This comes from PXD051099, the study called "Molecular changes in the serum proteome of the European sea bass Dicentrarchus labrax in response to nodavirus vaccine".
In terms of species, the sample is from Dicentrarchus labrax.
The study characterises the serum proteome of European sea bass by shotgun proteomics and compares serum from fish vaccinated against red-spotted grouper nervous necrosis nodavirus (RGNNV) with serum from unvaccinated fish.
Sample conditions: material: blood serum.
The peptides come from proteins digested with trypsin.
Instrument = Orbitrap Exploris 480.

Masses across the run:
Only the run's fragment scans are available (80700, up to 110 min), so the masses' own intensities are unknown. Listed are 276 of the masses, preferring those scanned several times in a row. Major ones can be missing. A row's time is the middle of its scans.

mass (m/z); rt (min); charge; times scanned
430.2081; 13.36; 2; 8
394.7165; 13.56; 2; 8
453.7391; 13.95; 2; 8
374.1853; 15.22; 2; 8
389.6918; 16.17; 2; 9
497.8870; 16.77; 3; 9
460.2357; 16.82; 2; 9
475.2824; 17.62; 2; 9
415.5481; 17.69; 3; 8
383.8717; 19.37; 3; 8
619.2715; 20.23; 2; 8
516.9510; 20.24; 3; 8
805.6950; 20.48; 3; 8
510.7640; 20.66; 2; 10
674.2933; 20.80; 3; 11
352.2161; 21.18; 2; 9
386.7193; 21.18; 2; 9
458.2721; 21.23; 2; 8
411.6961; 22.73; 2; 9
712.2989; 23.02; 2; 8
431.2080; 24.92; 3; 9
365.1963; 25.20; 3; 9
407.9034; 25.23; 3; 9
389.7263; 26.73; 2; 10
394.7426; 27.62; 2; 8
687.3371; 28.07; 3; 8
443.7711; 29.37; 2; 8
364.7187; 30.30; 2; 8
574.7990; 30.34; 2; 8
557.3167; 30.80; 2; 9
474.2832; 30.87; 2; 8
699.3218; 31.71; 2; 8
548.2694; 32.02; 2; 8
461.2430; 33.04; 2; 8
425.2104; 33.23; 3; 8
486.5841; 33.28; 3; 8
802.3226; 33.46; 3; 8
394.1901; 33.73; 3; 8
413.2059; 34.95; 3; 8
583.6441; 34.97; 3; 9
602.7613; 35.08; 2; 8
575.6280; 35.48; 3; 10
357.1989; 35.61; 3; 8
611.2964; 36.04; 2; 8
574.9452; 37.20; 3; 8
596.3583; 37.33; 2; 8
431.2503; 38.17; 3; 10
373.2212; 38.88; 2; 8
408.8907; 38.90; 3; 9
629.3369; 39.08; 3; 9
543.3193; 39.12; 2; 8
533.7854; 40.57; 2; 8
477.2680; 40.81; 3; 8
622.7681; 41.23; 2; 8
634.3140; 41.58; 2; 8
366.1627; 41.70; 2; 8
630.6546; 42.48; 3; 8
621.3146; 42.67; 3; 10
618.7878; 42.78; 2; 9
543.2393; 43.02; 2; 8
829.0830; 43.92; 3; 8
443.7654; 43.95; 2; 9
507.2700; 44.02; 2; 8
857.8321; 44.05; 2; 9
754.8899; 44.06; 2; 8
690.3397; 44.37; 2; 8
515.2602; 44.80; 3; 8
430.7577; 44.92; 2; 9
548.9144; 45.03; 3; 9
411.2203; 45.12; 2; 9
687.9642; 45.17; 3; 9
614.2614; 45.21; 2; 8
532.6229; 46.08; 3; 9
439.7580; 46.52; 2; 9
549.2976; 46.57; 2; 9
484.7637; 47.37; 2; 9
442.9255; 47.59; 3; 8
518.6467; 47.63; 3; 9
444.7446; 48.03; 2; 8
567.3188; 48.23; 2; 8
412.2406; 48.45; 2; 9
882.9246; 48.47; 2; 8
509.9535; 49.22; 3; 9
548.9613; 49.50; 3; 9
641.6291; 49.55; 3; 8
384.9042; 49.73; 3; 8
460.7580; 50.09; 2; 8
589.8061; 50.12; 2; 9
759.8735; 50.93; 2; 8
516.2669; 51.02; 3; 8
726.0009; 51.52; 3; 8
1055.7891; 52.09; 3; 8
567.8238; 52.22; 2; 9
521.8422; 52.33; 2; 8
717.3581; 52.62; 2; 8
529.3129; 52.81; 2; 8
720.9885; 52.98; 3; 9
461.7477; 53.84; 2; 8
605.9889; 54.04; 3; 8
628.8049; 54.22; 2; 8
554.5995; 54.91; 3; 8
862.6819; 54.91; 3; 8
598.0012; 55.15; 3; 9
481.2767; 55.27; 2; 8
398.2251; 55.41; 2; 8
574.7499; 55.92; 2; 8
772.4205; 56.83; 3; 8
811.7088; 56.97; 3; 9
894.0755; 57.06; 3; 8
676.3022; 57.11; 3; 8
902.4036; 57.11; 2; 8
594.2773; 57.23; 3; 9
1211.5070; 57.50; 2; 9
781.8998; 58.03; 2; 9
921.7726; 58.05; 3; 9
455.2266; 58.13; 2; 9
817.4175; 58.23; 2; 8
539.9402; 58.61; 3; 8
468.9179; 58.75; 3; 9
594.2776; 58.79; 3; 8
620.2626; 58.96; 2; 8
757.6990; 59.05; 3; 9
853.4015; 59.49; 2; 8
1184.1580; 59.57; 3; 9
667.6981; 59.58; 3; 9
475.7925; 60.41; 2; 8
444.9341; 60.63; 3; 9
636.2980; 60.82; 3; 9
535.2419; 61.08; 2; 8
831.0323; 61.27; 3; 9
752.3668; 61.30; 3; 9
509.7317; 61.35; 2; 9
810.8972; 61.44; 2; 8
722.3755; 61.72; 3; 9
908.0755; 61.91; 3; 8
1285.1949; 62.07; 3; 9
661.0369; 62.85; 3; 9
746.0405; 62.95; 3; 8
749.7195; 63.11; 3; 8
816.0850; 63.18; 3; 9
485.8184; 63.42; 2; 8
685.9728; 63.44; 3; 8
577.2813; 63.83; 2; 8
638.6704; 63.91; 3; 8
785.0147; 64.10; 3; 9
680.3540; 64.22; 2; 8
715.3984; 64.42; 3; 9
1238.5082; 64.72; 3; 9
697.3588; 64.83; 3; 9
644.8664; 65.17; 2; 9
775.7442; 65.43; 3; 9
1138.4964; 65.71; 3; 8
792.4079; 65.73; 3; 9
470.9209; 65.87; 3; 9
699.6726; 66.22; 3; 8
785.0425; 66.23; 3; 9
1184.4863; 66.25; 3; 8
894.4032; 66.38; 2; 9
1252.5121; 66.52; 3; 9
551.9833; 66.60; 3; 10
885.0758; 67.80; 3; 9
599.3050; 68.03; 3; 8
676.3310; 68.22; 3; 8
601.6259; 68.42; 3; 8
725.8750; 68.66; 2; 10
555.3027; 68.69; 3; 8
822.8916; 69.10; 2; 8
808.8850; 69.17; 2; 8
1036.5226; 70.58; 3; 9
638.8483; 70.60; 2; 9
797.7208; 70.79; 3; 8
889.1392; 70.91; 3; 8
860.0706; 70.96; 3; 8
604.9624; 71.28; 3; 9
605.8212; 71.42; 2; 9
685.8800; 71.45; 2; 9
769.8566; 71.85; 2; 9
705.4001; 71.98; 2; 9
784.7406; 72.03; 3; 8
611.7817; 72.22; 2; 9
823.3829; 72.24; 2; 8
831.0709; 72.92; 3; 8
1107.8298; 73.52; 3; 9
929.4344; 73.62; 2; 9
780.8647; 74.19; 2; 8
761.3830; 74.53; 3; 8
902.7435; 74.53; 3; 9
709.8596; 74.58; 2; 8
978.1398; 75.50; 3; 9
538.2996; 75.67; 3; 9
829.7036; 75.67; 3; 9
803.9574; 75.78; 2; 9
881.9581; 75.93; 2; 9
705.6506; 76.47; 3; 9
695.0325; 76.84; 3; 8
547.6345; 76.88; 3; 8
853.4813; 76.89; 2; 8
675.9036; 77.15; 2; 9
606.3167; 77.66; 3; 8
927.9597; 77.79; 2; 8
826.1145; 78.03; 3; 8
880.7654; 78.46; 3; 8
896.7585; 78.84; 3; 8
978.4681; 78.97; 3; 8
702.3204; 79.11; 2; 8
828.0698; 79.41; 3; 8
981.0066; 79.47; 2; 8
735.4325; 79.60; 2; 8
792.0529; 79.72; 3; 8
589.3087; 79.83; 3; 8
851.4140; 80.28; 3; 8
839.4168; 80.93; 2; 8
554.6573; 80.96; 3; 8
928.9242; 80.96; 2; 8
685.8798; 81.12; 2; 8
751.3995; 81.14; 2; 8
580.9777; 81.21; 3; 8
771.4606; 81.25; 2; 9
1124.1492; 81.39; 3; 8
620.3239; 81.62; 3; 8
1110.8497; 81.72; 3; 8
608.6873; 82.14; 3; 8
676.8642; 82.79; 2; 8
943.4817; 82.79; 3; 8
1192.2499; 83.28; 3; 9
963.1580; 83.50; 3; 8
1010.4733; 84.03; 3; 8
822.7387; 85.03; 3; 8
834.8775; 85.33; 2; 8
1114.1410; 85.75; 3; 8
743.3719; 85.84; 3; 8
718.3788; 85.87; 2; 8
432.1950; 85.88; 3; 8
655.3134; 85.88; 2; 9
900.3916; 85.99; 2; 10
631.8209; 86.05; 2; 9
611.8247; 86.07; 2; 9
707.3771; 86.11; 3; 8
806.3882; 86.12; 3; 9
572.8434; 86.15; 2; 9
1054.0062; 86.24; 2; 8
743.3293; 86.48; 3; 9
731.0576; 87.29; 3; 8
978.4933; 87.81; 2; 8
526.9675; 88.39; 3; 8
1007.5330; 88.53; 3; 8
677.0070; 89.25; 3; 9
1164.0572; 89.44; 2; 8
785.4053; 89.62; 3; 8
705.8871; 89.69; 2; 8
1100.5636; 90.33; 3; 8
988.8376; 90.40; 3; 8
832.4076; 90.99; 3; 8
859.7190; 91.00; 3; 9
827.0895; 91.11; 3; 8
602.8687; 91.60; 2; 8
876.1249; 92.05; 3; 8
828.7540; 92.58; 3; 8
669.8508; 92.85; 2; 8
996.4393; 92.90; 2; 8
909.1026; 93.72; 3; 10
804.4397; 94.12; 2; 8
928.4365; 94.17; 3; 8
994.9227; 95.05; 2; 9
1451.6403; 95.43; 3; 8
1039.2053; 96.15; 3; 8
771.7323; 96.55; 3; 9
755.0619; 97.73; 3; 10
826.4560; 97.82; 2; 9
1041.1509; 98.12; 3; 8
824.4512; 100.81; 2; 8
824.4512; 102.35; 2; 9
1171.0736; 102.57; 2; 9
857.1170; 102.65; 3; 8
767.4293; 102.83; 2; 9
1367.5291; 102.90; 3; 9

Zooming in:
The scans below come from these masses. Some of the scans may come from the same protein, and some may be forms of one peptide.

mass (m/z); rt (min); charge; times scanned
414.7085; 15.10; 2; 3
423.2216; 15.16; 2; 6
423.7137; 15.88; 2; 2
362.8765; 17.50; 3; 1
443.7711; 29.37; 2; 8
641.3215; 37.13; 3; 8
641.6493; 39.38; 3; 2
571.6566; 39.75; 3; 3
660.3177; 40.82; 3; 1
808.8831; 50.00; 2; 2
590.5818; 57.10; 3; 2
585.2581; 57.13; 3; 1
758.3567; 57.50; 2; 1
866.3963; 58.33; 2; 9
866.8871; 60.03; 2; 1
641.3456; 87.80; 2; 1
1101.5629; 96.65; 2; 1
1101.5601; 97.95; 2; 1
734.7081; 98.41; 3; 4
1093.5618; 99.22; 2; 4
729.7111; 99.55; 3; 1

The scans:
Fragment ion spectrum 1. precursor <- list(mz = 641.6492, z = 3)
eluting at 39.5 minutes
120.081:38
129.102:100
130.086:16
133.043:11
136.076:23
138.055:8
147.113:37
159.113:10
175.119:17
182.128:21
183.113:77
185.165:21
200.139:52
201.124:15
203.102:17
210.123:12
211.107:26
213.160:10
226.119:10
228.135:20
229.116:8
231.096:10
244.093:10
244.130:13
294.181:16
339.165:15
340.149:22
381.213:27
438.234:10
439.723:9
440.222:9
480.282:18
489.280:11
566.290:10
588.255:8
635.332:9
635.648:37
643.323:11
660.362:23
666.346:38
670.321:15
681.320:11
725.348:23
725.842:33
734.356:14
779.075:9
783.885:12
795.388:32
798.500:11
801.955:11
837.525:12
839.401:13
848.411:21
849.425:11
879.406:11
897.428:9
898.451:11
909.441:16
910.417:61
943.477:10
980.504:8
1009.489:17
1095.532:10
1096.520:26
Peak annotations: y1+ 147.113; y2+ 294.181; y3+ 381.213; y4+ 480.282; y6+ 666.346; y7+ 795.388; y8+ 910.417; y9+ 1009.489; y10+ 1096.520; y12++ 670.321; y13++ 734.356; y14++ 783.885; y15++ 848.411; b2+ 228.135; y1-H2O+ 129.102; y1-NH3+ 130.086; y13-H2O++ 725.348; y13-NH3++ 725.842; y15-H2O++ 839.401; b2-H2O+ 210.123; b2-NH3+ 211.107; b3-H2O+ 339.165; b3-NH3+ 340.149; b4-H2O+ 438.234; b5-H2O+ 566.290; b6-H2O+ 681.320; b8-NH3+ 897.428; a2+ 200.139; prec-H2O+++ 635.648; int(QD) 244.093; int(DK) 244.130; Imm-F 120.081
Best match: QVEVQDKSVN(+0.98)EGEVSFK, 0.99
Source protein: Alpha-2-macroglobulin (LOC127362165, A0A8P4G730)

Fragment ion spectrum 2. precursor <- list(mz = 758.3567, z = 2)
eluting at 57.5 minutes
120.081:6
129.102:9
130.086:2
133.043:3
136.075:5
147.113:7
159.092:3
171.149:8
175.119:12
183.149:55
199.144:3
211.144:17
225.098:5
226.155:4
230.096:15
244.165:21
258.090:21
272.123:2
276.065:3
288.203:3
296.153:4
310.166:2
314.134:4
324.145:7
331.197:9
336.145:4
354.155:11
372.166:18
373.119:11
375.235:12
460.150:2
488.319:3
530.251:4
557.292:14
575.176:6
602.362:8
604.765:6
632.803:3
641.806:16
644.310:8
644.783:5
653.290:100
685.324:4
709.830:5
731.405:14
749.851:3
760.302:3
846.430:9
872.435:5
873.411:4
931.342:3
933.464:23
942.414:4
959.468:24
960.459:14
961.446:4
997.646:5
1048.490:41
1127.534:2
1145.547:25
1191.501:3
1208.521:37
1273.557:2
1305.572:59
Peak annotations: y1+ 175.119; y2+ 288.203; y3+ 375.235; y4+ 488.319; y5+ 602.362; y6+ 731.405; y7+ 846.430; y8+ 933.464; y9+ 1048.490; y10+ 1208.521; y10++ 604.765; y11+ 1305.572; y11++ 653.290; y12++ 709.830; b2+ 211.144; y10-NH3+ 1191.501; y11-NH3++ 644.783; a2+ 183.149; prec-NH3++ 749.851; int(PC(+57.02)-CO) 230.096; int(PC(+57.02)) 258.090; int(C(+57.02)D) 276.065; int(PC(+57.02)D) 373.119; int(PC(+57.02)DS) 460.150; int(PC(+57.02)DSD) 575.176; Imm-C(cam) 133.043
Best match: PLPC(+57.02)DSDENISIR, 0.99
Source protein: Alpha-2-macroglobulin (LOC127362165, A0A8P4G730)

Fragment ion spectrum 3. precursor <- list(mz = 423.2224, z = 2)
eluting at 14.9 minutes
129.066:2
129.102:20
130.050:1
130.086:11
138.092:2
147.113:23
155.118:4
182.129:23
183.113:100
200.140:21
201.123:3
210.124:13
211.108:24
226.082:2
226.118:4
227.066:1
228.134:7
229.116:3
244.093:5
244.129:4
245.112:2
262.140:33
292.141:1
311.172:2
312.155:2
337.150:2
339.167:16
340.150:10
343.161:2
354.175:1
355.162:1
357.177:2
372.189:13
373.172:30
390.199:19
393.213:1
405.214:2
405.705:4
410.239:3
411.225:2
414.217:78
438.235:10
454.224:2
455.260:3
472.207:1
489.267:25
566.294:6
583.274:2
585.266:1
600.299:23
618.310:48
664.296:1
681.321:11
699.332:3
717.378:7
Peak annotations: y1+ 147.113; y2+ 262.140; y3+ 390.199; y4+ 489.267; y5+ 618.310; y6+ 717.378; b2+ 228.134; b3+ 357.177; b6+ 699.332; y1-H2O+ 129.102; y1-NH3+ 130.086; y2-H2O+ 244.129; y2-NH3+ 245.112; y3-H2O+ 372.189; y3-NH3+ 373.172; y5-H2O+ 600.299; b2-H2O+ 210.124; b2-NH3+ 211.108; b3-H2O+ 339.167; b3-NH3+ 340.150; b4-H2O+ 438.235; b5-H2O+ 566.294; b6-H2O+ 681.321; a2+ 200.140; prec-H2O++ 414.217; int(QD) 244.093; int(VQD) 343.161; int(EVQD) 472.207
Best match: QVEVQDK, 0.99
Source protein: Alpha-2-macroglobulin (LOC127362165, A0A8P4G730)

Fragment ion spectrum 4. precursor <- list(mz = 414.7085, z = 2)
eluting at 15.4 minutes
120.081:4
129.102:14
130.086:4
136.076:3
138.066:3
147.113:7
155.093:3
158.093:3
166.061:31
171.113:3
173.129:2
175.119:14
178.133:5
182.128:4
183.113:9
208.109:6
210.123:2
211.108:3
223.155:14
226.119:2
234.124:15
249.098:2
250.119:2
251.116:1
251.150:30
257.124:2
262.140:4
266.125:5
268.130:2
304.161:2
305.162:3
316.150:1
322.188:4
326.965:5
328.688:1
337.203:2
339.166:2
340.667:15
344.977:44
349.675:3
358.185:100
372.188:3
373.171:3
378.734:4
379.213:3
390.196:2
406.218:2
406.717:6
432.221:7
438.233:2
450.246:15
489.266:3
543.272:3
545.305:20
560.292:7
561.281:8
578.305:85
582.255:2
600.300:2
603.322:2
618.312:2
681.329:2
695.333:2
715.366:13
Against scan 3, this peptide measures about 17.03 Da lighter. Shared peaks include scan 3's y1+, y2+, y3+, y4+ and y5+. Moved by the same mass: that scan's b2+ to 211.108.
Peak annotations: y1+ 147.113; y2+ 262.140; y3+ 390.196; y4+ 489.266; y5+ 618.312; b2+ 211.108; y1-H2O+ 129.102; y1-NH3+ 130.086; y3-H2O+ 372.188; y3-NH3+ 373.171; y5-H2O+ 600.300; a2+ 183.113
Best match: (-17.03)-QVEVQDK, 0.90
Source protein: Alpha-2-macroglobulin (LOC127362165, A0A8P4G730)

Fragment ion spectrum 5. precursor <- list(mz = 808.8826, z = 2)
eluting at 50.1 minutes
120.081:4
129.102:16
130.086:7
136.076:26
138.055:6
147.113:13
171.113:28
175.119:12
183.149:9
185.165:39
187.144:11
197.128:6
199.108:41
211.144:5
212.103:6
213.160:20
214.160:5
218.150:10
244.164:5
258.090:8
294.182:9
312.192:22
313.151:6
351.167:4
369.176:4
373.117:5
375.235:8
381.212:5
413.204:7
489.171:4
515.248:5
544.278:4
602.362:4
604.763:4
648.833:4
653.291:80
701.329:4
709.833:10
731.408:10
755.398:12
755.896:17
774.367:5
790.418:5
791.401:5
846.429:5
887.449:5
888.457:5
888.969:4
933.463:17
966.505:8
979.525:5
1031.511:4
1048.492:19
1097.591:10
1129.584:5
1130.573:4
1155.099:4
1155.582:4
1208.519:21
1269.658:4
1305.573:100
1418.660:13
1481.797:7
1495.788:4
Against scan 2, this peptide measures about 101.05 Da heavier. The peaks in common include scan 2's y7+, y8+, y9+, y10+, y10++, y11+, y11++ and y12++. Shifted by that mass: scan 2's b2+ to 312.192 (b3+ here).
Peak annotations: y1+ 175.119; y3+ 375.235; y5+ 602.362; y6+ 731.408; y7+ 846.429; y8+ 933.463; y9+ 1048.492; y10+ 1208.519; y10++ 604.763; y11+ 1305.573; y11++ 653.291; y12+ 1418.660; y12++ 709.833; b2+ 199.108; b3+ 312.192; b3-H2O+ 294.182; a2+ 171.113; int(PL-CO) 183.149; int(PL) 211.144; int(PC(+57.02)) 258.090; int(PC(+57.02)D) 373.117
Best match: TPLPC(+57.02)DSDENISIR, 0.99
Source protein: Alpha-2-macroglobulin (LOC127362165, A0A8P4G730)

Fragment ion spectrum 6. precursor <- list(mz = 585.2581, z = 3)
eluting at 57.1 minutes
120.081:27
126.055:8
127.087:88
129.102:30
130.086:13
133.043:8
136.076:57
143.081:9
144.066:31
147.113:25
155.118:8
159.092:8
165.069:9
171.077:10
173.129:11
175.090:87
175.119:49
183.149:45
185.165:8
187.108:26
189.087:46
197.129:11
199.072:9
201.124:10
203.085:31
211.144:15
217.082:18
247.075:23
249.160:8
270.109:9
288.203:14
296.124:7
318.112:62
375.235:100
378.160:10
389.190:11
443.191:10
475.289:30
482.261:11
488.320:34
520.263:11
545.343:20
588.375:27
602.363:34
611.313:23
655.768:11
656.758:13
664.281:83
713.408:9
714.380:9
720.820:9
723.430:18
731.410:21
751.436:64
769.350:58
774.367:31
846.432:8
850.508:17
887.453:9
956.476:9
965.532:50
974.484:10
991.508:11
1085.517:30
Relative to scan 5, this peptide measures about 137.00 Da heavier. Recurring here: that scan's y1+, y3+, y5+, y6+ and y7+.
Peak annotations: y1+ 175.119; y2+ 288.203; y3+ 375.235; y4+ 488.320; y5+ 602.363; y6+ 731.410; y7+ 846.432; y11++ 664.281; y12++ 720.820; y13++ 769.350; b2+ 217.082; y6-NH3+ 714.380; y11-NH3++ 655.768; b2-H2O+ 199.072; b3-H2O+ 296.124; a2+ 189.087; Imm-C(cam) 133.043
Best match: DTPLPC(+57.02)DSDENISIR, carrying a sodium ion in place of a proton (+21.982 Da) at an undetermined site, 0.90
Source protein: Alpha-2-macroglobulin (LOC127362165, A0A8P4G730)

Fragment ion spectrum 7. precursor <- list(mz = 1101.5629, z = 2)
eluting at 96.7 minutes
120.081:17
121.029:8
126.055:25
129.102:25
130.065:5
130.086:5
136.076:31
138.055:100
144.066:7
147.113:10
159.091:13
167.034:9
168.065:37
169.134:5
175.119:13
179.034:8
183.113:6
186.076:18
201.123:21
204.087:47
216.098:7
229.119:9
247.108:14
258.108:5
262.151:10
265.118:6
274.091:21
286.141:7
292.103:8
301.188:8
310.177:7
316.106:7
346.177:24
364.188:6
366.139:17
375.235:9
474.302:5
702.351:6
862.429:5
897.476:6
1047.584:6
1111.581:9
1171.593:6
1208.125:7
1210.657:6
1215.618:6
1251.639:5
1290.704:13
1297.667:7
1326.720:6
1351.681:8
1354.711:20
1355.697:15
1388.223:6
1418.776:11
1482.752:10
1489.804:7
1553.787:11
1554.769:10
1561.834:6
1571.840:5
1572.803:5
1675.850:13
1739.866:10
Peak annotations: y1+ 175.119; y2+ 262.151; y3+ 375.235; y4+ 474.302; y7+ 897.476; y9+ 1111.581; y10+ 1210.657; y11+ 1297.667; y12+ 1354.711; y13+ 1482.752; y14+ 1553.787; y16+ 1739.866; b2+ 265.118; b3+ 364.188; y9-CH4SO+ 1047.584; y12-CH4SO+ 1290.704; y14-CH4SO+ 1489.804; b2-H2O+ 247.108; b3-H2O+ 346.177; b7-H2O+ 702.351; int(GEA) 258.108; int(VGE) 286.141; Imm-Y 136.076
Best match: YTVVGEAQGSVDVM(+15.99)YLVLSR, 0.99
Source protein: Alpha-2-macroglobulin (LOC127362165, A0A8P4G730)

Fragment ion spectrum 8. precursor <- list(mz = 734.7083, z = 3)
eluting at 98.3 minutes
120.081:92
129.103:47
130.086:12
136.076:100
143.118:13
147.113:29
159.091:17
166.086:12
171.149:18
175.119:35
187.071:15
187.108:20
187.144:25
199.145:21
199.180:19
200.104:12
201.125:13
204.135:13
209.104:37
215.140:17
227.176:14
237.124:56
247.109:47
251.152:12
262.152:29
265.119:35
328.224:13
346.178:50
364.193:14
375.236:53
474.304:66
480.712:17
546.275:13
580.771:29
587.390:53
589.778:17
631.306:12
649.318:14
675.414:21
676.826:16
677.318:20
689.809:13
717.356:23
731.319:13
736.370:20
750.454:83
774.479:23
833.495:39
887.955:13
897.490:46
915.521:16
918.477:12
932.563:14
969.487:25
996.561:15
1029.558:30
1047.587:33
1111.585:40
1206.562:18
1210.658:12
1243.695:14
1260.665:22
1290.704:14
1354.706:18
The same neutral mass as scan 7, in a different charge state, but 2 min later. Recurring here: that scan's y1+, y2+, y3+, y4+, y7+, y9+, y10+ and y12+.
Peak annotations: y1+ 175.119; y2+ 262.152; y3+ 375.236; y4+ 474.304; y5+ 587.390; y6+ 750.454; y7+ 897.490; y8+ 996.561; y9+ 1111.585; y10+ 1210.658; y12+ 1354.706; b2+ 265.119; b6+ 649.318; b12+ 1206.562; y7-CH4SO+ 833.495; y8-CH4SO+ 932.563; y9-CH4SO+ 1047.587; y12-CH4SO+ 1290.704; b2-H2O+ 247.109; b3-H2O+ 346.178; b6-H2O+ 631.306; a2+ 237.124; int(VV-CO) 171.149; int(GE) 187.071; int(SV) 187.108; int(VV) 199.145; int(AQ) 200.104; int(TV) 201.125; Imm-Y 136.076
Best match: YTVVGEAQGSVDVM(+15.99)YLVLSR, 0.99
Source protein: Alpha-2-macroglobulin (LOC127362165, A0A8P4G730)

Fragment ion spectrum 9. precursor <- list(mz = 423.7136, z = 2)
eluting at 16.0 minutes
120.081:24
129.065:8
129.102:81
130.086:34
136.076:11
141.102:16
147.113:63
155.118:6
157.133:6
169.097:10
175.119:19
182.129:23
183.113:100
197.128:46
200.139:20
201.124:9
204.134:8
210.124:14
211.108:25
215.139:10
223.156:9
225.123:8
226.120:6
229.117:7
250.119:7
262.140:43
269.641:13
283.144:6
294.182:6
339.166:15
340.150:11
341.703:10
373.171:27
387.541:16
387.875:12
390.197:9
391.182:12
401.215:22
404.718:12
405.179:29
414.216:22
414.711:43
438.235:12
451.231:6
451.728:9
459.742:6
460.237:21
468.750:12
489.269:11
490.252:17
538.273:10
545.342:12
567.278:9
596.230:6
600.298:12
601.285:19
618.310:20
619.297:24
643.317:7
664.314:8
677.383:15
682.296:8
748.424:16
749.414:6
Compared with scan 3, the neutral mass is about 0.98 Da heavier. Shared peaks include that scan's y1+ and y2+. Shifted by that mass: that scan's y3+ to 391.182, y4+ to 490.252, y5+ to 619.297.
Peak annotations: y1+ 147.113; y2+ 262.140; y3+ 391.182; y4+ 490.252; y5+ 619.297; y1-H2O+ 129.102; y1-NH3+ 130.086; y3-H2O+ 373.171; y5-H2O+ 601.285; b2-H2O+ 210.124; b2-NH3+ 211.108; b3-H2O+ 339.166; b3-NH3+ 340.150; b4-H2O+ 438.235; b5-H2O+ 567.278; a2+ 200.139; prec-H2O++ 414.711
Best match: QVEVQ(+0.98)DK, 0.95
Source protein: Alpha-2-macroglobulin (LOC127362165, A0A8P4G730)

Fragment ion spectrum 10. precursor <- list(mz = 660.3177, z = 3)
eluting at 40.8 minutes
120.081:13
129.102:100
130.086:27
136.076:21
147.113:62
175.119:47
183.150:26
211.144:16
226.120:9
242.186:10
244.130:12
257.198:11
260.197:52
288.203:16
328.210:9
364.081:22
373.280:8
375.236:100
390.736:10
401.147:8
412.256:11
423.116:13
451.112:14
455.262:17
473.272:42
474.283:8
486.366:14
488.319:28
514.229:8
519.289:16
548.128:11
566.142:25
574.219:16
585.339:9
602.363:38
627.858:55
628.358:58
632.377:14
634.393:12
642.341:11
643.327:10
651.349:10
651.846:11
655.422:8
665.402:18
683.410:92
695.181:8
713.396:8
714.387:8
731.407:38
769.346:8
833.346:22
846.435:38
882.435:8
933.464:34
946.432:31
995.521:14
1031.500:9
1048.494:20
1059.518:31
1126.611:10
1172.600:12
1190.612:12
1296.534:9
Against scan 5, this peptide measures about 362.18 Da heavier. The peaks in common include scan 5's y1+, y3+, y5+, y6+, y7+, y8+ and y9+.
Peak annotations: y1+ 175.119; y2+ 288.203; y3+ 375.236; y4+ 488.319; y5+ 602.363; y6+ 731.407; y7+ 846.435; y8+ 933.464; y9+ 1048.494; y11+ 1296.534; b2+ 257.198; b2++ 129.102; b4+ 473.272; b6+ 683.410; b7++ 390.736; y5-NH3+ 585.339; y6-H2O+ 713.396; b4-H2O+ 455.262; b6-H2O+ 665.402; int(PL-CO) 183.150; int(PL) 211.144; int(KD) 244.130; int(PC(+47.98)D) 364.081; int(PC(+47.98)DS) 451.112; int(PC(+47.98)DSD) 566.142; int(PLPC(+47.98)D) 574.219; int(PC(+47.98)DSDE) 695.181
Best match: KKDTPLPC(+47.98)DSDENISIR, 0.90
Source protein: Alpha-2-macroglobulin (LOC127362165, A0A8P4G730)

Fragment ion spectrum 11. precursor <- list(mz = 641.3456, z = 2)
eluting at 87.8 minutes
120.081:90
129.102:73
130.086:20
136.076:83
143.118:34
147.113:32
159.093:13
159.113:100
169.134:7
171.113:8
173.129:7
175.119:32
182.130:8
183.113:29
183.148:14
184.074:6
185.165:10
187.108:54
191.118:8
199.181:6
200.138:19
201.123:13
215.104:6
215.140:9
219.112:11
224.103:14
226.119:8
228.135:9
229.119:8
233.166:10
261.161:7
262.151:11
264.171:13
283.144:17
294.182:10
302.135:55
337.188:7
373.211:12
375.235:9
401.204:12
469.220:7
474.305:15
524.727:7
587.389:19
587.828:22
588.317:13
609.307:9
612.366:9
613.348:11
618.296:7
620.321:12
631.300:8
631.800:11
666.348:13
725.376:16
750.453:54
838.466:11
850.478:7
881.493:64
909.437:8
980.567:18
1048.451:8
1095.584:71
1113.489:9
Relative to scan 8, this peptide measures about 920.43 Da lighter. The peaks in common include scan 8's y1+, y2+, y3+, y4+, y5+ and y6+.
Peak annotations: y1+ 175.119; y2+ 262.151; y3+ 375.235; y4+ 474.305; y5+ 587.389; y6+ 750.453; y7+ 881.493; y8+ 980.567; y9+ 1095.584; b2+ 187.108; b3+ 302.135; b4+ 401.204; a2+ 159.113; a4+ 373.211; int(LS-CO) 173.129; int(LS-H2O) 183.113; int(LS) 201.123; int(VD) 215.104; Imm-Y 136.076
Best match: SVDVMYLVLSR, 0.99
Source protein: Alpha-2-macroglobulin (LOC127362165, A0A8P4G730)

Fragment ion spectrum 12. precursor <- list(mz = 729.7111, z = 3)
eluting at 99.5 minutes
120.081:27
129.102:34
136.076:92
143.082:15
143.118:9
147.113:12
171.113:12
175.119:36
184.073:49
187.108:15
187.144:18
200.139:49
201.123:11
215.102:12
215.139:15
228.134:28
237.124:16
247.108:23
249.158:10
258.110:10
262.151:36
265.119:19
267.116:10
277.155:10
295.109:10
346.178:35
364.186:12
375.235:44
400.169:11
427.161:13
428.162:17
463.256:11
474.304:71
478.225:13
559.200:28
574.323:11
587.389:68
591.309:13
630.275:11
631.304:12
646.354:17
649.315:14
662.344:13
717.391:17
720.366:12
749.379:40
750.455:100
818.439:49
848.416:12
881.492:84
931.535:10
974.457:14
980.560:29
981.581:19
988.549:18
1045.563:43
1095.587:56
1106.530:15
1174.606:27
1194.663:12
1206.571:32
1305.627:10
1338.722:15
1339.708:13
Peak annotations: y1+ 175.119; y2+ 262.151; y3+ 375.235; y4+ 474.304; y5+ 587.389; y6+ 750.455; y7+ 881.492; y8+ 980.560; y9+ 1095.587; y10+ 1194.663; y12+ 1338.722; b2+ 265.119; b3+ 364.186; b4+ 463.256; b6+ 649.315; b8+ 848.416; b12+ 1206.571; b13+ 1305.627; b2-H2O+ 247.108; b3-H2O+ 346.178; b6-H2O+ 631.304; b10-H2O+ 974.457; a2+ 237.124; int(SV) 187.108; int(TV) 201.123; int(VD) 215.102; int(YL-CO) 249.158; int(GEA) 258.110; int(MY-CO) 267.116; int(YL) 277.155; int(MY) 295.109; Imm-Y 136.076
Best match: YTVVGEAQGSVDVMYLVLSR as its M+1 isotope, 0.99
Source protein: Alpha-2-macroglobulin (LOC127362165, A0A8P4G730)

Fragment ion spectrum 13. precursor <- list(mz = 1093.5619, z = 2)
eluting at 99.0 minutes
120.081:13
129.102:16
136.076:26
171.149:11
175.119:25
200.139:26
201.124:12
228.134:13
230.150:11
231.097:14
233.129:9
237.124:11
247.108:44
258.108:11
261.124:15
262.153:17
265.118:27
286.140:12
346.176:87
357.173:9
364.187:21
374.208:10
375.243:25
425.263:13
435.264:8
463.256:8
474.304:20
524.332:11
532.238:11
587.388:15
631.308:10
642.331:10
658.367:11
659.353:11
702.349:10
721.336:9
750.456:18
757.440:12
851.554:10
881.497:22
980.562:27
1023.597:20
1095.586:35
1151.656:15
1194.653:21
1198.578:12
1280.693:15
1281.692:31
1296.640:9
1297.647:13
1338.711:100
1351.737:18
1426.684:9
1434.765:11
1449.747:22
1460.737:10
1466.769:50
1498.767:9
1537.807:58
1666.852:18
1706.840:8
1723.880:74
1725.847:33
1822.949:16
Against scan 8, the neutral mass is about 15.99 Da lighter. The peaks in common include that scan's b2+, y1+, y2+, y4+, y5+ and y6+. Moved by the same mass: that scan's y7+ to 881.497, y8+ to 980.562, y9+ to 1095.586, y10+ to 1194.653, y12+ to 1338.711.
Peak annotations: y1+ 175.119; y2+ 262.153; y4+ 474.304; y5+ 587.388; y6+ 750.456; y7+ 881.497; y8+ 980.562; y9+ 1095.586; y10+ 1194.653; y11+ 1281.692; y12+ 1338.711; y13+ 1466.769; y14+ 1537.807; y15+ 1666.852; y16+ 1723.880; y17+ 1822.949; b2+ 265.118; b3+ 364.187; b4+ 463.256; y13-NH3+ 1449.747; y16-NH3+ 1706.840; b2-H2O+ 247.108; b3-H2O+ 346.176; b6-H2O+ 631.308; b7-H2O+ 702.349; a2+ 237.124; a4+ 435.264; int(TV) 201.124; int(GEA) 258.108; int(VGE) 286.140; Imm-Y 136.076
Best match: YTVVGEAQGSVDVMYLVLSR, 0.99
Source protein: Alpha-2-macroglobulin (LOC127362165, A0A8P4G730)

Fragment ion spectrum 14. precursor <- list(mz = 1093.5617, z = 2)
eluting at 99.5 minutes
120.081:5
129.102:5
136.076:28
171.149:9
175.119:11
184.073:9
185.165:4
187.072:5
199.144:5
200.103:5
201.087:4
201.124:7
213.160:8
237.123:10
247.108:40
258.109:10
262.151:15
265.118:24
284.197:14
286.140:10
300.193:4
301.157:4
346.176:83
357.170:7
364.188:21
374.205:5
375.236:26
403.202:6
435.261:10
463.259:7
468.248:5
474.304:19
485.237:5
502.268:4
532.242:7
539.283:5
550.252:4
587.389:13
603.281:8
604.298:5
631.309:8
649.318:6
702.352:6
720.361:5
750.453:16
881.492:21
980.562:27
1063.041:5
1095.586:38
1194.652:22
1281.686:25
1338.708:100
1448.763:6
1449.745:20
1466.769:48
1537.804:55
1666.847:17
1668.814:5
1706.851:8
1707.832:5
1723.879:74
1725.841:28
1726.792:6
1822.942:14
The same precursor as scan 13. The peaks in common include scan 13's y10+, y11+, y12+, y13+, y14+, y15+, y16+ and y17+.
Peak annotations: y1+ 175.119; y2+ 262.151; y3+ 375.236; y4+ 474.304; y5+ 587.389; y6+ 750.453; y7+ 881.492; y8+ 980.562; y9+ 1095.586; y10+ 1194.652; y11+ 1281.686; y12+ 1338.708; y13+ 1466.769; y14+ 1537.804; y15+ 1666.847; y16+ 1723.879; y17+ 1822.942; b2+ 265.118; b3+ 364.188; b4+ 463.259; b6+ 649.318; b7+ 720.361; y13-H2O+ 1448.763; y13-NH3+ 1449.745; y16-NH3+ 1706.851; b2-H2O+ 247.108; b3-H2O+ 346.176; b5-H2O+ 502.268; b6-H2O+ 631.309; b7-H2O+ 702.352; a2+ 237.123; a4+ 435.261; int(VV-CO) 171.149; int(LV-CO) 185.165; int(GE) 187.072; int(VV) 199.144; int(AQ) 200.103; int(EA) 201.087; int(TV) 201.124; int(LV) 213.160; int(GEA) 258.109; int(VGE) 286.140; int(TVV) 300.193; Imm-Y 136.076
Best match: YTVVGEAQGSVDVMYLVLSR, 0.99
Source protein: Alpha-2-macroglobulin (LOC127362165, A0A8P4G730)

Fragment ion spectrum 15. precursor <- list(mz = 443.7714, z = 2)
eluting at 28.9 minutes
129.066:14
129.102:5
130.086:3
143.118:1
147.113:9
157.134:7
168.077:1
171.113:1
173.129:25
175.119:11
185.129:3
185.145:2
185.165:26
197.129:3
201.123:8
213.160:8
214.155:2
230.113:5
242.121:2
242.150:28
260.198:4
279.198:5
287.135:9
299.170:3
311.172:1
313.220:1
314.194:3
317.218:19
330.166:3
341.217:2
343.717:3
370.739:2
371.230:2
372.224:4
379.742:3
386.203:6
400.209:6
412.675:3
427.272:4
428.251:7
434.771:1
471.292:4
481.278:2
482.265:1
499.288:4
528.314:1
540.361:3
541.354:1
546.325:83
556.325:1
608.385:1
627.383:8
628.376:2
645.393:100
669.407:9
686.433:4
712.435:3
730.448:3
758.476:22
Peak annotations: y1+ 147.113; y2+ 260.198; y3+ 317.218; y5+ 546.325; y6+ 645.393; y7+ 758.476; y7++ 379.742; b2+ 129.066; b3+ 242.150; b4+ 341.217; y1-H2O+ 129.102; y1-NH3+ 130.086; y4-NH3+ 428.251; y5-H2O+ 528.314; y6-H2O+ 627.383; y6-H2O++ 314.194; y7-H2O++ 370.739; y7-NH3++ 371.230; a3+ 214.155; prec-H2O++ 434.771; int(GL-CO) 143.118; int(AI-CO) 157.134; int(GL) 171.113; int(VT-CO) 173.129; int(AI) 185.129; int(IV-CO) 185.165; int(VT) 201.123; int(IV) 213.160; int(TQ) 230.113; int(TQG) 287.135; int(QGL) 299.170; int(VTQG) 386.203
Best match: GAIVTQGLK, 0.90
Source protein: Alpha-2-macroglobulin (LOC127362165, A0A8P4G730)

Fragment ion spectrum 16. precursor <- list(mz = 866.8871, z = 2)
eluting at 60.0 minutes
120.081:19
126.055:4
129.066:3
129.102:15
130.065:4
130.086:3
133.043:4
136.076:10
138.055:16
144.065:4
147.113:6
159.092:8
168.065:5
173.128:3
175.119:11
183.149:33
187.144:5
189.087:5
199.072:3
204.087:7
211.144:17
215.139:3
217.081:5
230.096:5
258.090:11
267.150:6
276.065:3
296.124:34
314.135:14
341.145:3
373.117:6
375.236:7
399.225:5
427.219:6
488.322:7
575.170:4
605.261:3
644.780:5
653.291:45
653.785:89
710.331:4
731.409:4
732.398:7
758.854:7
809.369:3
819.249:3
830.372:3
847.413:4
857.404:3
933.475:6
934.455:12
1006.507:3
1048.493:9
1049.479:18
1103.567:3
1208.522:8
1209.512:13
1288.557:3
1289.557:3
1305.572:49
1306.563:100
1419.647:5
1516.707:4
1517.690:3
Against scan 6, the neutral mass is about 20.99 Da lighter. The peaks in common include scan 6's b2+, y1+, y3+ and y4+. Shifted by that mass, divided by the ion's charge: that scan's y11++ to 653.785, y12++ to 710.331, y13++ to 758.854.
Peak annotations: y1+ 175.119; y3+ 375.236; y4+ 488.322; y6+ 732.398; y7+ 847.413; y8+ 934.455; y9+ 1049.479; y10+ 1209.512; y10++ 605.261; y11+ 1306.563; y11++ 653.785; y12+ 1419.647; y12++ 710.331; y13+ 1516.707; y13++ 758.854; y14++ 809.369; b2+ 217.081; b3+ 314.135; b4+ 427.219; y11-H2O+ 1288.557; y11-H2O++ 644.780; b2-H2O+ 199.072; b3-H2O+ 296.124; a2+ 189.087; a4+ 399.225; int(PL-CO) 183.149; int(PL) 211.144; int(PC(+57.02)-CO) 230.096; int(PC(+57.02)) 258.090; int(C(+57.02)D) 276.065; int(PC(+57.02)D) 373.117; Imm-C(cam) 133.043; y11-H2O+ iso1 1289.557
Best match: DTPLPC(+57.02)DSDEN(+0.98)ISIR, 0.95
Source protein: Alpha-2-macroglobulin (LOC127362165, A0A8P4G730)

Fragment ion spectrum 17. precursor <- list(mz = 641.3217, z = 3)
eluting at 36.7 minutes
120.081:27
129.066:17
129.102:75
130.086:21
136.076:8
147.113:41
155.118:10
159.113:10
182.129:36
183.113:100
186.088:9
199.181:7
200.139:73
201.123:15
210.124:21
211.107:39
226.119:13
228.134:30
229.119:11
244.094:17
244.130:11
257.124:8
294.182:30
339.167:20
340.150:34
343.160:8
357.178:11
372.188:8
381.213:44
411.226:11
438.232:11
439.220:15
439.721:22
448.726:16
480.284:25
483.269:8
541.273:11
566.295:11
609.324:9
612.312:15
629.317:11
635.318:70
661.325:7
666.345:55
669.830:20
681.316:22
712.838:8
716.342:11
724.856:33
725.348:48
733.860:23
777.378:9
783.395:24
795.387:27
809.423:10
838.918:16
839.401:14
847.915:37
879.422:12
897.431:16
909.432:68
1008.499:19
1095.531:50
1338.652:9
Compared with scan 1, the neutral mass is about 0.98 Da lighter. Shared peaks include scan 1's b2+, y1+, y2+, y3+, y4+, y6+ and y7+. Shifted by that mass, divided by the ion's charge: that scan's y8+ to 909.432, y9+ to 1008.499, y10+ to 1095.531, y12++ to 669.830, y13++ to 733.860.
Peak annotations: y1+ 147.113; y2+ 294.182; y3+ 381.213; y4+ 480.284; y5+ 609.324; y6+ 666.345; y7+ 795.387; y8+ 909.432; y9+ 1008.499; y10+ 1095.531; y11++ 612.312; y12+ 1338.652; y12++ 669.830; y13++ 733.860; y14++ 783.395; y15++ 847.915; b2+ 228.134; b3+ 357.178; y1-H2O+ 129.102; y1-NH3+ 130.086; y7-H2O+ 777.378; y13-H2O++ 724.856; y13-NH3++ 725.348; y15-NH3++ 839.401; b2-H2O+ 210.124; b2-NH3+ 211.107; b3-H2O+ 339.167; b3-NH3+ 340.150; b4-H2O+ 438.232; b4-NH3+ 439.220; b5-H2O+ 566.295; b6-H2O+ 681.316; b7-H2O+ 809.423; b8-NH3+ 897.431; b8-H2O++ 448.726; b13-H2O++ 712.838; b16-H2O++ 879.422; a2+ 200.139; prec-H2O+++ 635.318; int(VE-CO) 201.123; int(VE) 229.119; int(QD) 244.094; int(DK) 244.130; int(VQD) 343.160; int(QDK) 372.188; Imm-F 120.081
Best match: QVEVQDKSVNEGEVSFK, 0.99
Source protein: Alpha-2-macroglobulin (LOC127362165, A0A8P4G730)

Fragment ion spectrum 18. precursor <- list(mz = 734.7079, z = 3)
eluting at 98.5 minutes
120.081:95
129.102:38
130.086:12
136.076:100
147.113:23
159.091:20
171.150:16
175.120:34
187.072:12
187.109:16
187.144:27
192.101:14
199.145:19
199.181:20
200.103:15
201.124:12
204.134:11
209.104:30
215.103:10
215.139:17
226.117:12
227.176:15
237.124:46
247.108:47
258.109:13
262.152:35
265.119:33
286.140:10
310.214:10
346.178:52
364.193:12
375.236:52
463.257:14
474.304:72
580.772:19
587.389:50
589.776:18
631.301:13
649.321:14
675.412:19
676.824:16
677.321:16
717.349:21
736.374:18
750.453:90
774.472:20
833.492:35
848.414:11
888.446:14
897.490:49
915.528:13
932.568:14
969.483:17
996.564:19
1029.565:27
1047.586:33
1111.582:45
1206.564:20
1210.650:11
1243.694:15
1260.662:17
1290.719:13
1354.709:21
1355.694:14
The same precursor as scan 8 and at about the same time. The peaks in common include scan 8's y4+, y5+, y6+, y7+, y8+, y9+, y10+ and y12+.
Peak annotations: y1+ 175.120; y2+ 262.152; y3+ 375.236; y4+ 474.304; y5+ 587.389; y6+ 750.453; y7+ 897.490; y8+ 996.564; y9+ 1111.582; y10+ 1210.650; y12+ 1354.709; b2+ 265.119; b4+ 463.257; b6+ 649.321; b8+ 848.414; b12+ 1206.564; y7-CH4SO+ 833.492; y9-CH4SO+ 1047.586; b2-H2O+ 247.108; b3-H2O+ 346.178; a2+ 237.124; int(VV-CO) 171.150; int(GE) 187.072; int(SV) 187.109; int(VV) 199.145; int(AQ) 200.103; int(TV) 201.124; int(VD) 215.103; int(GEA) 258.109; int(VGE) 286.140; Imm-Y 136.076
Best match: YTVVGEAQGSVDVM(+15.99)YLVLSR, 0.99
Source protein: Alpha-2-macroglobulin (LOC127362165, A0A8P4G730)

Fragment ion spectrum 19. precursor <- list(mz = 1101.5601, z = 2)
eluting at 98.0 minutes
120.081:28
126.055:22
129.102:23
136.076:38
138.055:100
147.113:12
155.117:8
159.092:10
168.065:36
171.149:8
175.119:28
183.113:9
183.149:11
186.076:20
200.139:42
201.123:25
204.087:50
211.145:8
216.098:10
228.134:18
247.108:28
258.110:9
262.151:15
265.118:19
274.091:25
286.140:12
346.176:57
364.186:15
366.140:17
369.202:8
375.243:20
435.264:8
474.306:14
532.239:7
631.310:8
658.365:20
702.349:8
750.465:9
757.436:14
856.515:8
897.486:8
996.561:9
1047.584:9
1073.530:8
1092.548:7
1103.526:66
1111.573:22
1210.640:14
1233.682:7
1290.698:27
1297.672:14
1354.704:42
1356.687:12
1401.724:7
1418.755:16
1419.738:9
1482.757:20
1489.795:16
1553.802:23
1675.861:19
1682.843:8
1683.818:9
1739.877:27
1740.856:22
Same neutral mass as scan 8, in a different charge state and at about the same time. Recurring here: scan 8's y2+, y4+, y6+, y7+, y8+, y9+, y10+ and y12+.
Peak annotations: y1+ 175.119; y2+ 262.151; y4+ 474.306; y6+ 750.465; y7+ 897.486; y8+ 996.561; y9+ 1111.573; y10+ 1210.640; y11+ 1297.672; y12+ 1354.704; y13+ 1482.757; y14+ 1553.802; y15+ 1682.843; y16+ 1739.877; b2+ 265.118; b3+ 364.186; y9-CH4SO+ 1047.584; y11-CH4SO+ 1233.682; y12-CH4SO+ 1290.698; y13-CH4SO+ 1418.755; y14-CH4SO+ 1489.795; y16-CH4SO+ 1675.861; b2-H2O+ 247.108; b3-H2O+ 346.176; b6-H2O+ 631.310; b7-H2O+ 702.349; b11-H2O+ 1073.530; prec-H2O++ 1092.548; int(GEA) 258.110; int(VGE) 286.140; Imm-Y 136.076
Best match: YTVVGEAQGSVDVM(+15.99)YLVLSR, 0.99
Source protein: Alpha-2-macroglobulin (LOC127362165, A0A8P4G730)

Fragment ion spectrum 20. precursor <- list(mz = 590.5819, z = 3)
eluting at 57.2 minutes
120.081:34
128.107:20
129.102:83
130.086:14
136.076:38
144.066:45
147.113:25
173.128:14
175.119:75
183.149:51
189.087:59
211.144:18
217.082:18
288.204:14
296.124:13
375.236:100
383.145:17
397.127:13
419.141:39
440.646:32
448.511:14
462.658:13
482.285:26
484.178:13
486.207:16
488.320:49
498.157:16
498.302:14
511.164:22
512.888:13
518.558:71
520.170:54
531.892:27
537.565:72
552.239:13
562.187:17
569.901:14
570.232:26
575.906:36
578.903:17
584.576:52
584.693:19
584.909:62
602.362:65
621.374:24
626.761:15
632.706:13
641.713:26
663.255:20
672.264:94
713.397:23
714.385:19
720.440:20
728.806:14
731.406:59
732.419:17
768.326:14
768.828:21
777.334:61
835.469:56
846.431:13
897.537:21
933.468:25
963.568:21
Relative to scan 6, this peptide measures about 15.97 Da heavier. Shared peaks include that scan's b2+, y1+, y2+, y3+, y4+, y5+, y6+ and y7+. Moved by the same mass, divided by the ion's charge: scan 6's y11++ to 672.264, y12++ to 728.806, y13++ to 777.334.
Peak annotations: y1+ 175.119; y2+ 288.204; y3+ 375.236; y4+ 488.320; y5+ 602.362; y6+ 731.406; y7+ 846.431; y8+ 933.468; y11++ 672.264; y12++ 728.806; y12+++ 486.207; y13++ 777.334; y13+++ 518.558; y14+++ 552.239; b2+ 217.082; y6-H2O+ 713.397; y6-NH3+ 714.385; y11-H2O++ 663.255; y13-H2O++ 768.326; b3-H2O+ 296.124; a2+ 189.087; prec-H2O+++ 584.576; prec-NH3+++ 584.909; int(PL-CO) 183.149; int(PL) 211.144; y13-H2O++ iso1 768.828
Best match: DTPLPC(+57.02)DSDENISIR with a calcium ion in place of two protons (+37.947 Da) (unlocalised), 0.90
Source protein: Alpha-2-macroglobulin (LOC127362165, A0A8P4G730)

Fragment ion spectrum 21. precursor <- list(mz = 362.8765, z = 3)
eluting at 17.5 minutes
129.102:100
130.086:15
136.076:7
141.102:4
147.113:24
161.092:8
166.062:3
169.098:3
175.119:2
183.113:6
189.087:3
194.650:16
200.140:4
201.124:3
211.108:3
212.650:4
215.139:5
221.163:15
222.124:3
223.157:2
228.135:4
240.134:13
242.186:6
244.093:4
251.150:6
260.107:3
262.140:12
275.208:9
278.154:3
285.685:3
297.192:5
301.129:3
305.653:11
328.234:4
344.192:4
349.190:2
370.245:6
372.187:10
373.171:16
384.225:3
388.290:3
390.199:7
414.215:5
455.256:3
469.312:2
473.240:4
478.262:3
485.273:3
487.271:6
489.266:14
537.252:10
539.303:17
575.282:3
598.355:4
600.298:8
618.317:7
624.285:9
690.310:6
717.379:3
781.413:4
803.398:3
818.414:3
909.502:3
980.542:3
Compared with scan 3, this peptide measures about 241.18 Da heavier. Shared peaks include scan 3's y1+, y2+, y3+, y4+ and y6+. Moved by the same mass: that scan's b2+ to 469.312 (b4+ here), b3+ to 598.355 (b5+ here).
Peak annotations: y1+ 147.113; y2+ 262.140; y3+ 390.199; y4+ 489.266; y6+ 717.379; y8++ 487.271; b2+ 242.186; b3+ 370.245; b4+ 469.312; b5+ 598.355; y1-H2O+ 129.102; y1-NH3+ 130.086; y3-H2O+ 372.187; y3-NH3+ 373.171; y5-H2O+ 600.298; y7-H2O++ 414.215; y8-H2O++ 478.262; int(KQVE) 485.273
Best match: LKQVEVQDK, 0.99
Source protein: Alpha-2-macroglobulin (LOC127362165, A0A8P4G730)

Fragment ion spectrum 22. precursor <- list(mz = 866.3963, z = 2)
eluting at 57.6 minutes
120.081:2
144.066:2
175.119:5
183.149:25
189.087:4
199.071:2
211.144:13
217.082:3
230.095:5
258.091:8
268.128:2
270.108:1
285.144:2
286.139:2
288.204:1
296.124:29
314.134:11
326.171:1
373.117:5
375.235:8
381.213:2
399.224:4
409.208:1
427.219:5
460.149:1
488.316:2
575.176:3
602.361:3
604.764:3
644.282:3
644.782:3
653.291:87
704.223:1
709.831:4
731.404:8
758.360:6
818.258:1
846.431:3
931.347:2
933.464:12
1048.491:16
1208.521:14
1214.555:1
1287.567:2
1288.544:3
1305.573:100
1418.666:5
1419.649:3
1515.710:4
Relative to scan 16, the neutral mass is about 0.98 Da lighter. Shared peaks include that scan's b2+, b3+, b4+, y1+, y3+ and y4+. Moved by the same mass: that scan's y6+ to 731.404, y7+ to 846.431, y8+ to 933.464, y9+ to 1048.491, y10+ to 1208.521.
Peak annotations: y1+ 175.119; y2+ 288.204; y3+ 375.235; y4+ 488.316; y5+ 602.361; y6+ 731.404; y7+ 846.431; y8+ 933.464; y9+ 1048.491; y10+ 1208.521; y10++ 604.764; y11+ 1305.573; y11++ 653.291; y12+ 1418.666; y12++ 709.831; y13+ 1515.710; y13++ 758.360; b2+ 217.082; b3+ 314.134; b4+ 427.219; y11-H2O+ 1287.567; y11-NH3+ 1288.544; y11-H2O++ 644.282; y11-NH3++ 644.782; b2-H2O+ 199.071; b3-H2O+ 296.124; b4-H2O+ 409.208; a2+ 189.087; a3+ 286.139; a4+ 399.224; int(PL-CO) 183.149; int(PL) 211.144; int(PC(+57.02)-CO) 230.095; int(PC(+57.02)) 258.091; int(PC(+57.02)D) 373.117; int(PC(+57.02)DS) 460.149; int(PC(+57.02)DSD) 575.176; int(PC(+57.02)DSDE) 704.223
Best match: DTPLPC(+57.02)DSDENISIR, 0.99
Source protein: Alpha-2-macroglobulin (LOC127362165, A0A8P4G730)

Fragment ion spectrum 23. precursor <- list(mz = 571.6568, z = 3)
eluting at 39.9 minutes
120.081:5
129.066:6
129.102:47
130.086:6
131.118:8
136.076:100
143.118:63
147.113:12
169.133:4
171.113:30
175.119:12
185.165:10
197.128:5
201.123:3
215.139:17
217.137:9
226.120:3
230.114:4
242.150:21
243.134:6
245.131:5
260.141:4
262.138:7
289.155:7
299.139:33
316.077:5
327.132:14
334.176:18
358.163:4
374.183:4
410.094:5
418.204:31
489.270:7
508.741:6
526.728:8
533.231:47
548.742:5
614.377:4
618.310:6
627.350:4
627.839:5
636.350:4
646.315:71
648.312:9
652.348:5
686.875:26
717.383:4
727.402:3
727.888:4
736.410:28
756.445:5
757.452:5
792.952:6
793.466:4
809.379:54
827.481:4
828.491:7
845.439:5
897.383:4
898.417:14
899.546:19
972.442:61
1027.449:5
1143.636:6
Against scan 21, the neutral mass is about 626.34 Da heavier. The peaks in common include scan 21's y1+, y2+, y4+ and y6+.
Peak annotations: y1+ 147.113; y2+ 262.138; y4+ 489.270; y5+ 618.310; y6+ 717.383; y7+ 845.439; y10+ 1143.636; y11++ 636.350; y12++ 686.875; y13++ 736.410; y14++ 792.952; b2+ 129.066; b3+ 242.150; b7+ 627.350; y1-H2O+ 129.102; y1-NH3+ 130.086; y11-NH3++ 627.839; y13-H2O++ 727.402
Best match: GAIVTQGLKQVEVQDK, 0.99
Source protein: Alpha-2-macroglobulin (LOC127362165, A0A8P4G730)

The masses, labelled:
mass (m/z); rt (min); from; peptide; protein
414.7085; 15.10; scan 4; (-17.03)-QVEVQDK; Alpha-2-macroglobulin (A0A8P4G730)
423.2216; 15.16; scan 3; QVEVQDK; Alpha-2-macroglobulin (A0A8P4G730)
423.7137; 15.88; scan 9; QVEVQ(+0.98)DK; Alpha-2-macroglobulin (A0A8P4G730)
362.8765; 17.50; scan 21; LKQVEVQDK; Alpha-2-macroglobulin (A0A8P4G730)
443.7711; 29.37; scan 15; GAIVTQGLK; Alpha-2-macroglobulin (A0A8P4G730)
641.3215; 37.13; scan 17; QVEVQDKSVNEGEVSFK; Alpha-2-macroglobulin (A0A8P4G730)
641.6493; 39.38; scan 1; QVEVQDKSVN(+0.98)EGEVSFK; Alpha-2-macroglobulin (A0A8P4G730)
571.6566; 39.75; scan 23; GAIVTQGLKQVEVQDK; Alpha-2-macroglobulin (A0A8P4G730)
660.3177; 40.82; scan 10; KKDTPLPC(+47.98)DSDENISIR; Alpha-2-macroglobulin (A0A8P4G730)
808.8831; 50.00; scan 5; TPLPC(+57.02)DSDENISIR; Alpha-2-macroglobulin (A0A8P4G730)
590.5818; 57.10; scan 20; DTPLPC(+57.02)DSDENISIR and a calcium ion in place of two protons (+37.947 Da), position not fixed by the fragments; Alpha-2-macroglobulin (A0A8P4G730)
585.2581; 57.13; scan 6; DTPLPC(+57.02)DSDENISIR with a sodium ion in place of a proton (+21.982 Da); the site is not settled; Alpha-2-macroglobulin (A0A8P4G730)
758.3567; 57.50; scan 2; PLPC(+57.02)DSDENISIR; Alpha-2-macroglobulin (A0A8P4G730)
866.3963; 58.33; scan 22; DTPLPC(+57.02)DSDENISIR; Alpha-2-macroglobulin (A0A8P4G730)
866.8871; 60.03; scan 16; DTPLPC(+57.02)DSDEN(+0.98)ISIR; Alpha-2-macroglobulin (A0A8P4G730)
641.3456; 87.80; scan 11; SVDVMYLVLSR; Alpha-2-macroglobulin (A0A8P4G730)
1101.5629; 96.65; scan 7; YTVVGEAQGSVDVM(+15.99)YLVLSR; Alpha-2-macroglobulin (A0A8P4G730)
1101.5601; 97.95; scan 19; YTVVGEAQGSVDVM(+15.99)YLVLSR; Alpha-2-macroglobulin (A0A8P4G730)
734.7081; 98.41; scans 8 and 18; YTVVGEAQGSVDVM(+15.99)YLVLSR; Alpha-2-macroglobulin (A0A8P4G730)
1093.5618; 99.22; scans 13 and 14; YTVVGEAQGSVDVMYLVLSR; Alpha-2-macroglobulin (A0A8P4G730)
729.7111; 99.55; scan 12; YTVVGEAQGSVDVMYLVLSR as its M+1 isotope; Alpha-2-macroglobulin (A0A8P4G730)

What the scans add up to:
- Scans 1, 2, 3, 4, 5, 6, 7, 8, 9, 10, 11, 12, 13, 14, 15, 16, 17, 18, 19, 20, 21, 22 and 23: 11 peptides of Alpha-2-macroglobulin (LOC127362165, A0A8P4G730). These scans cover residues 476-538 of its 1460 residues.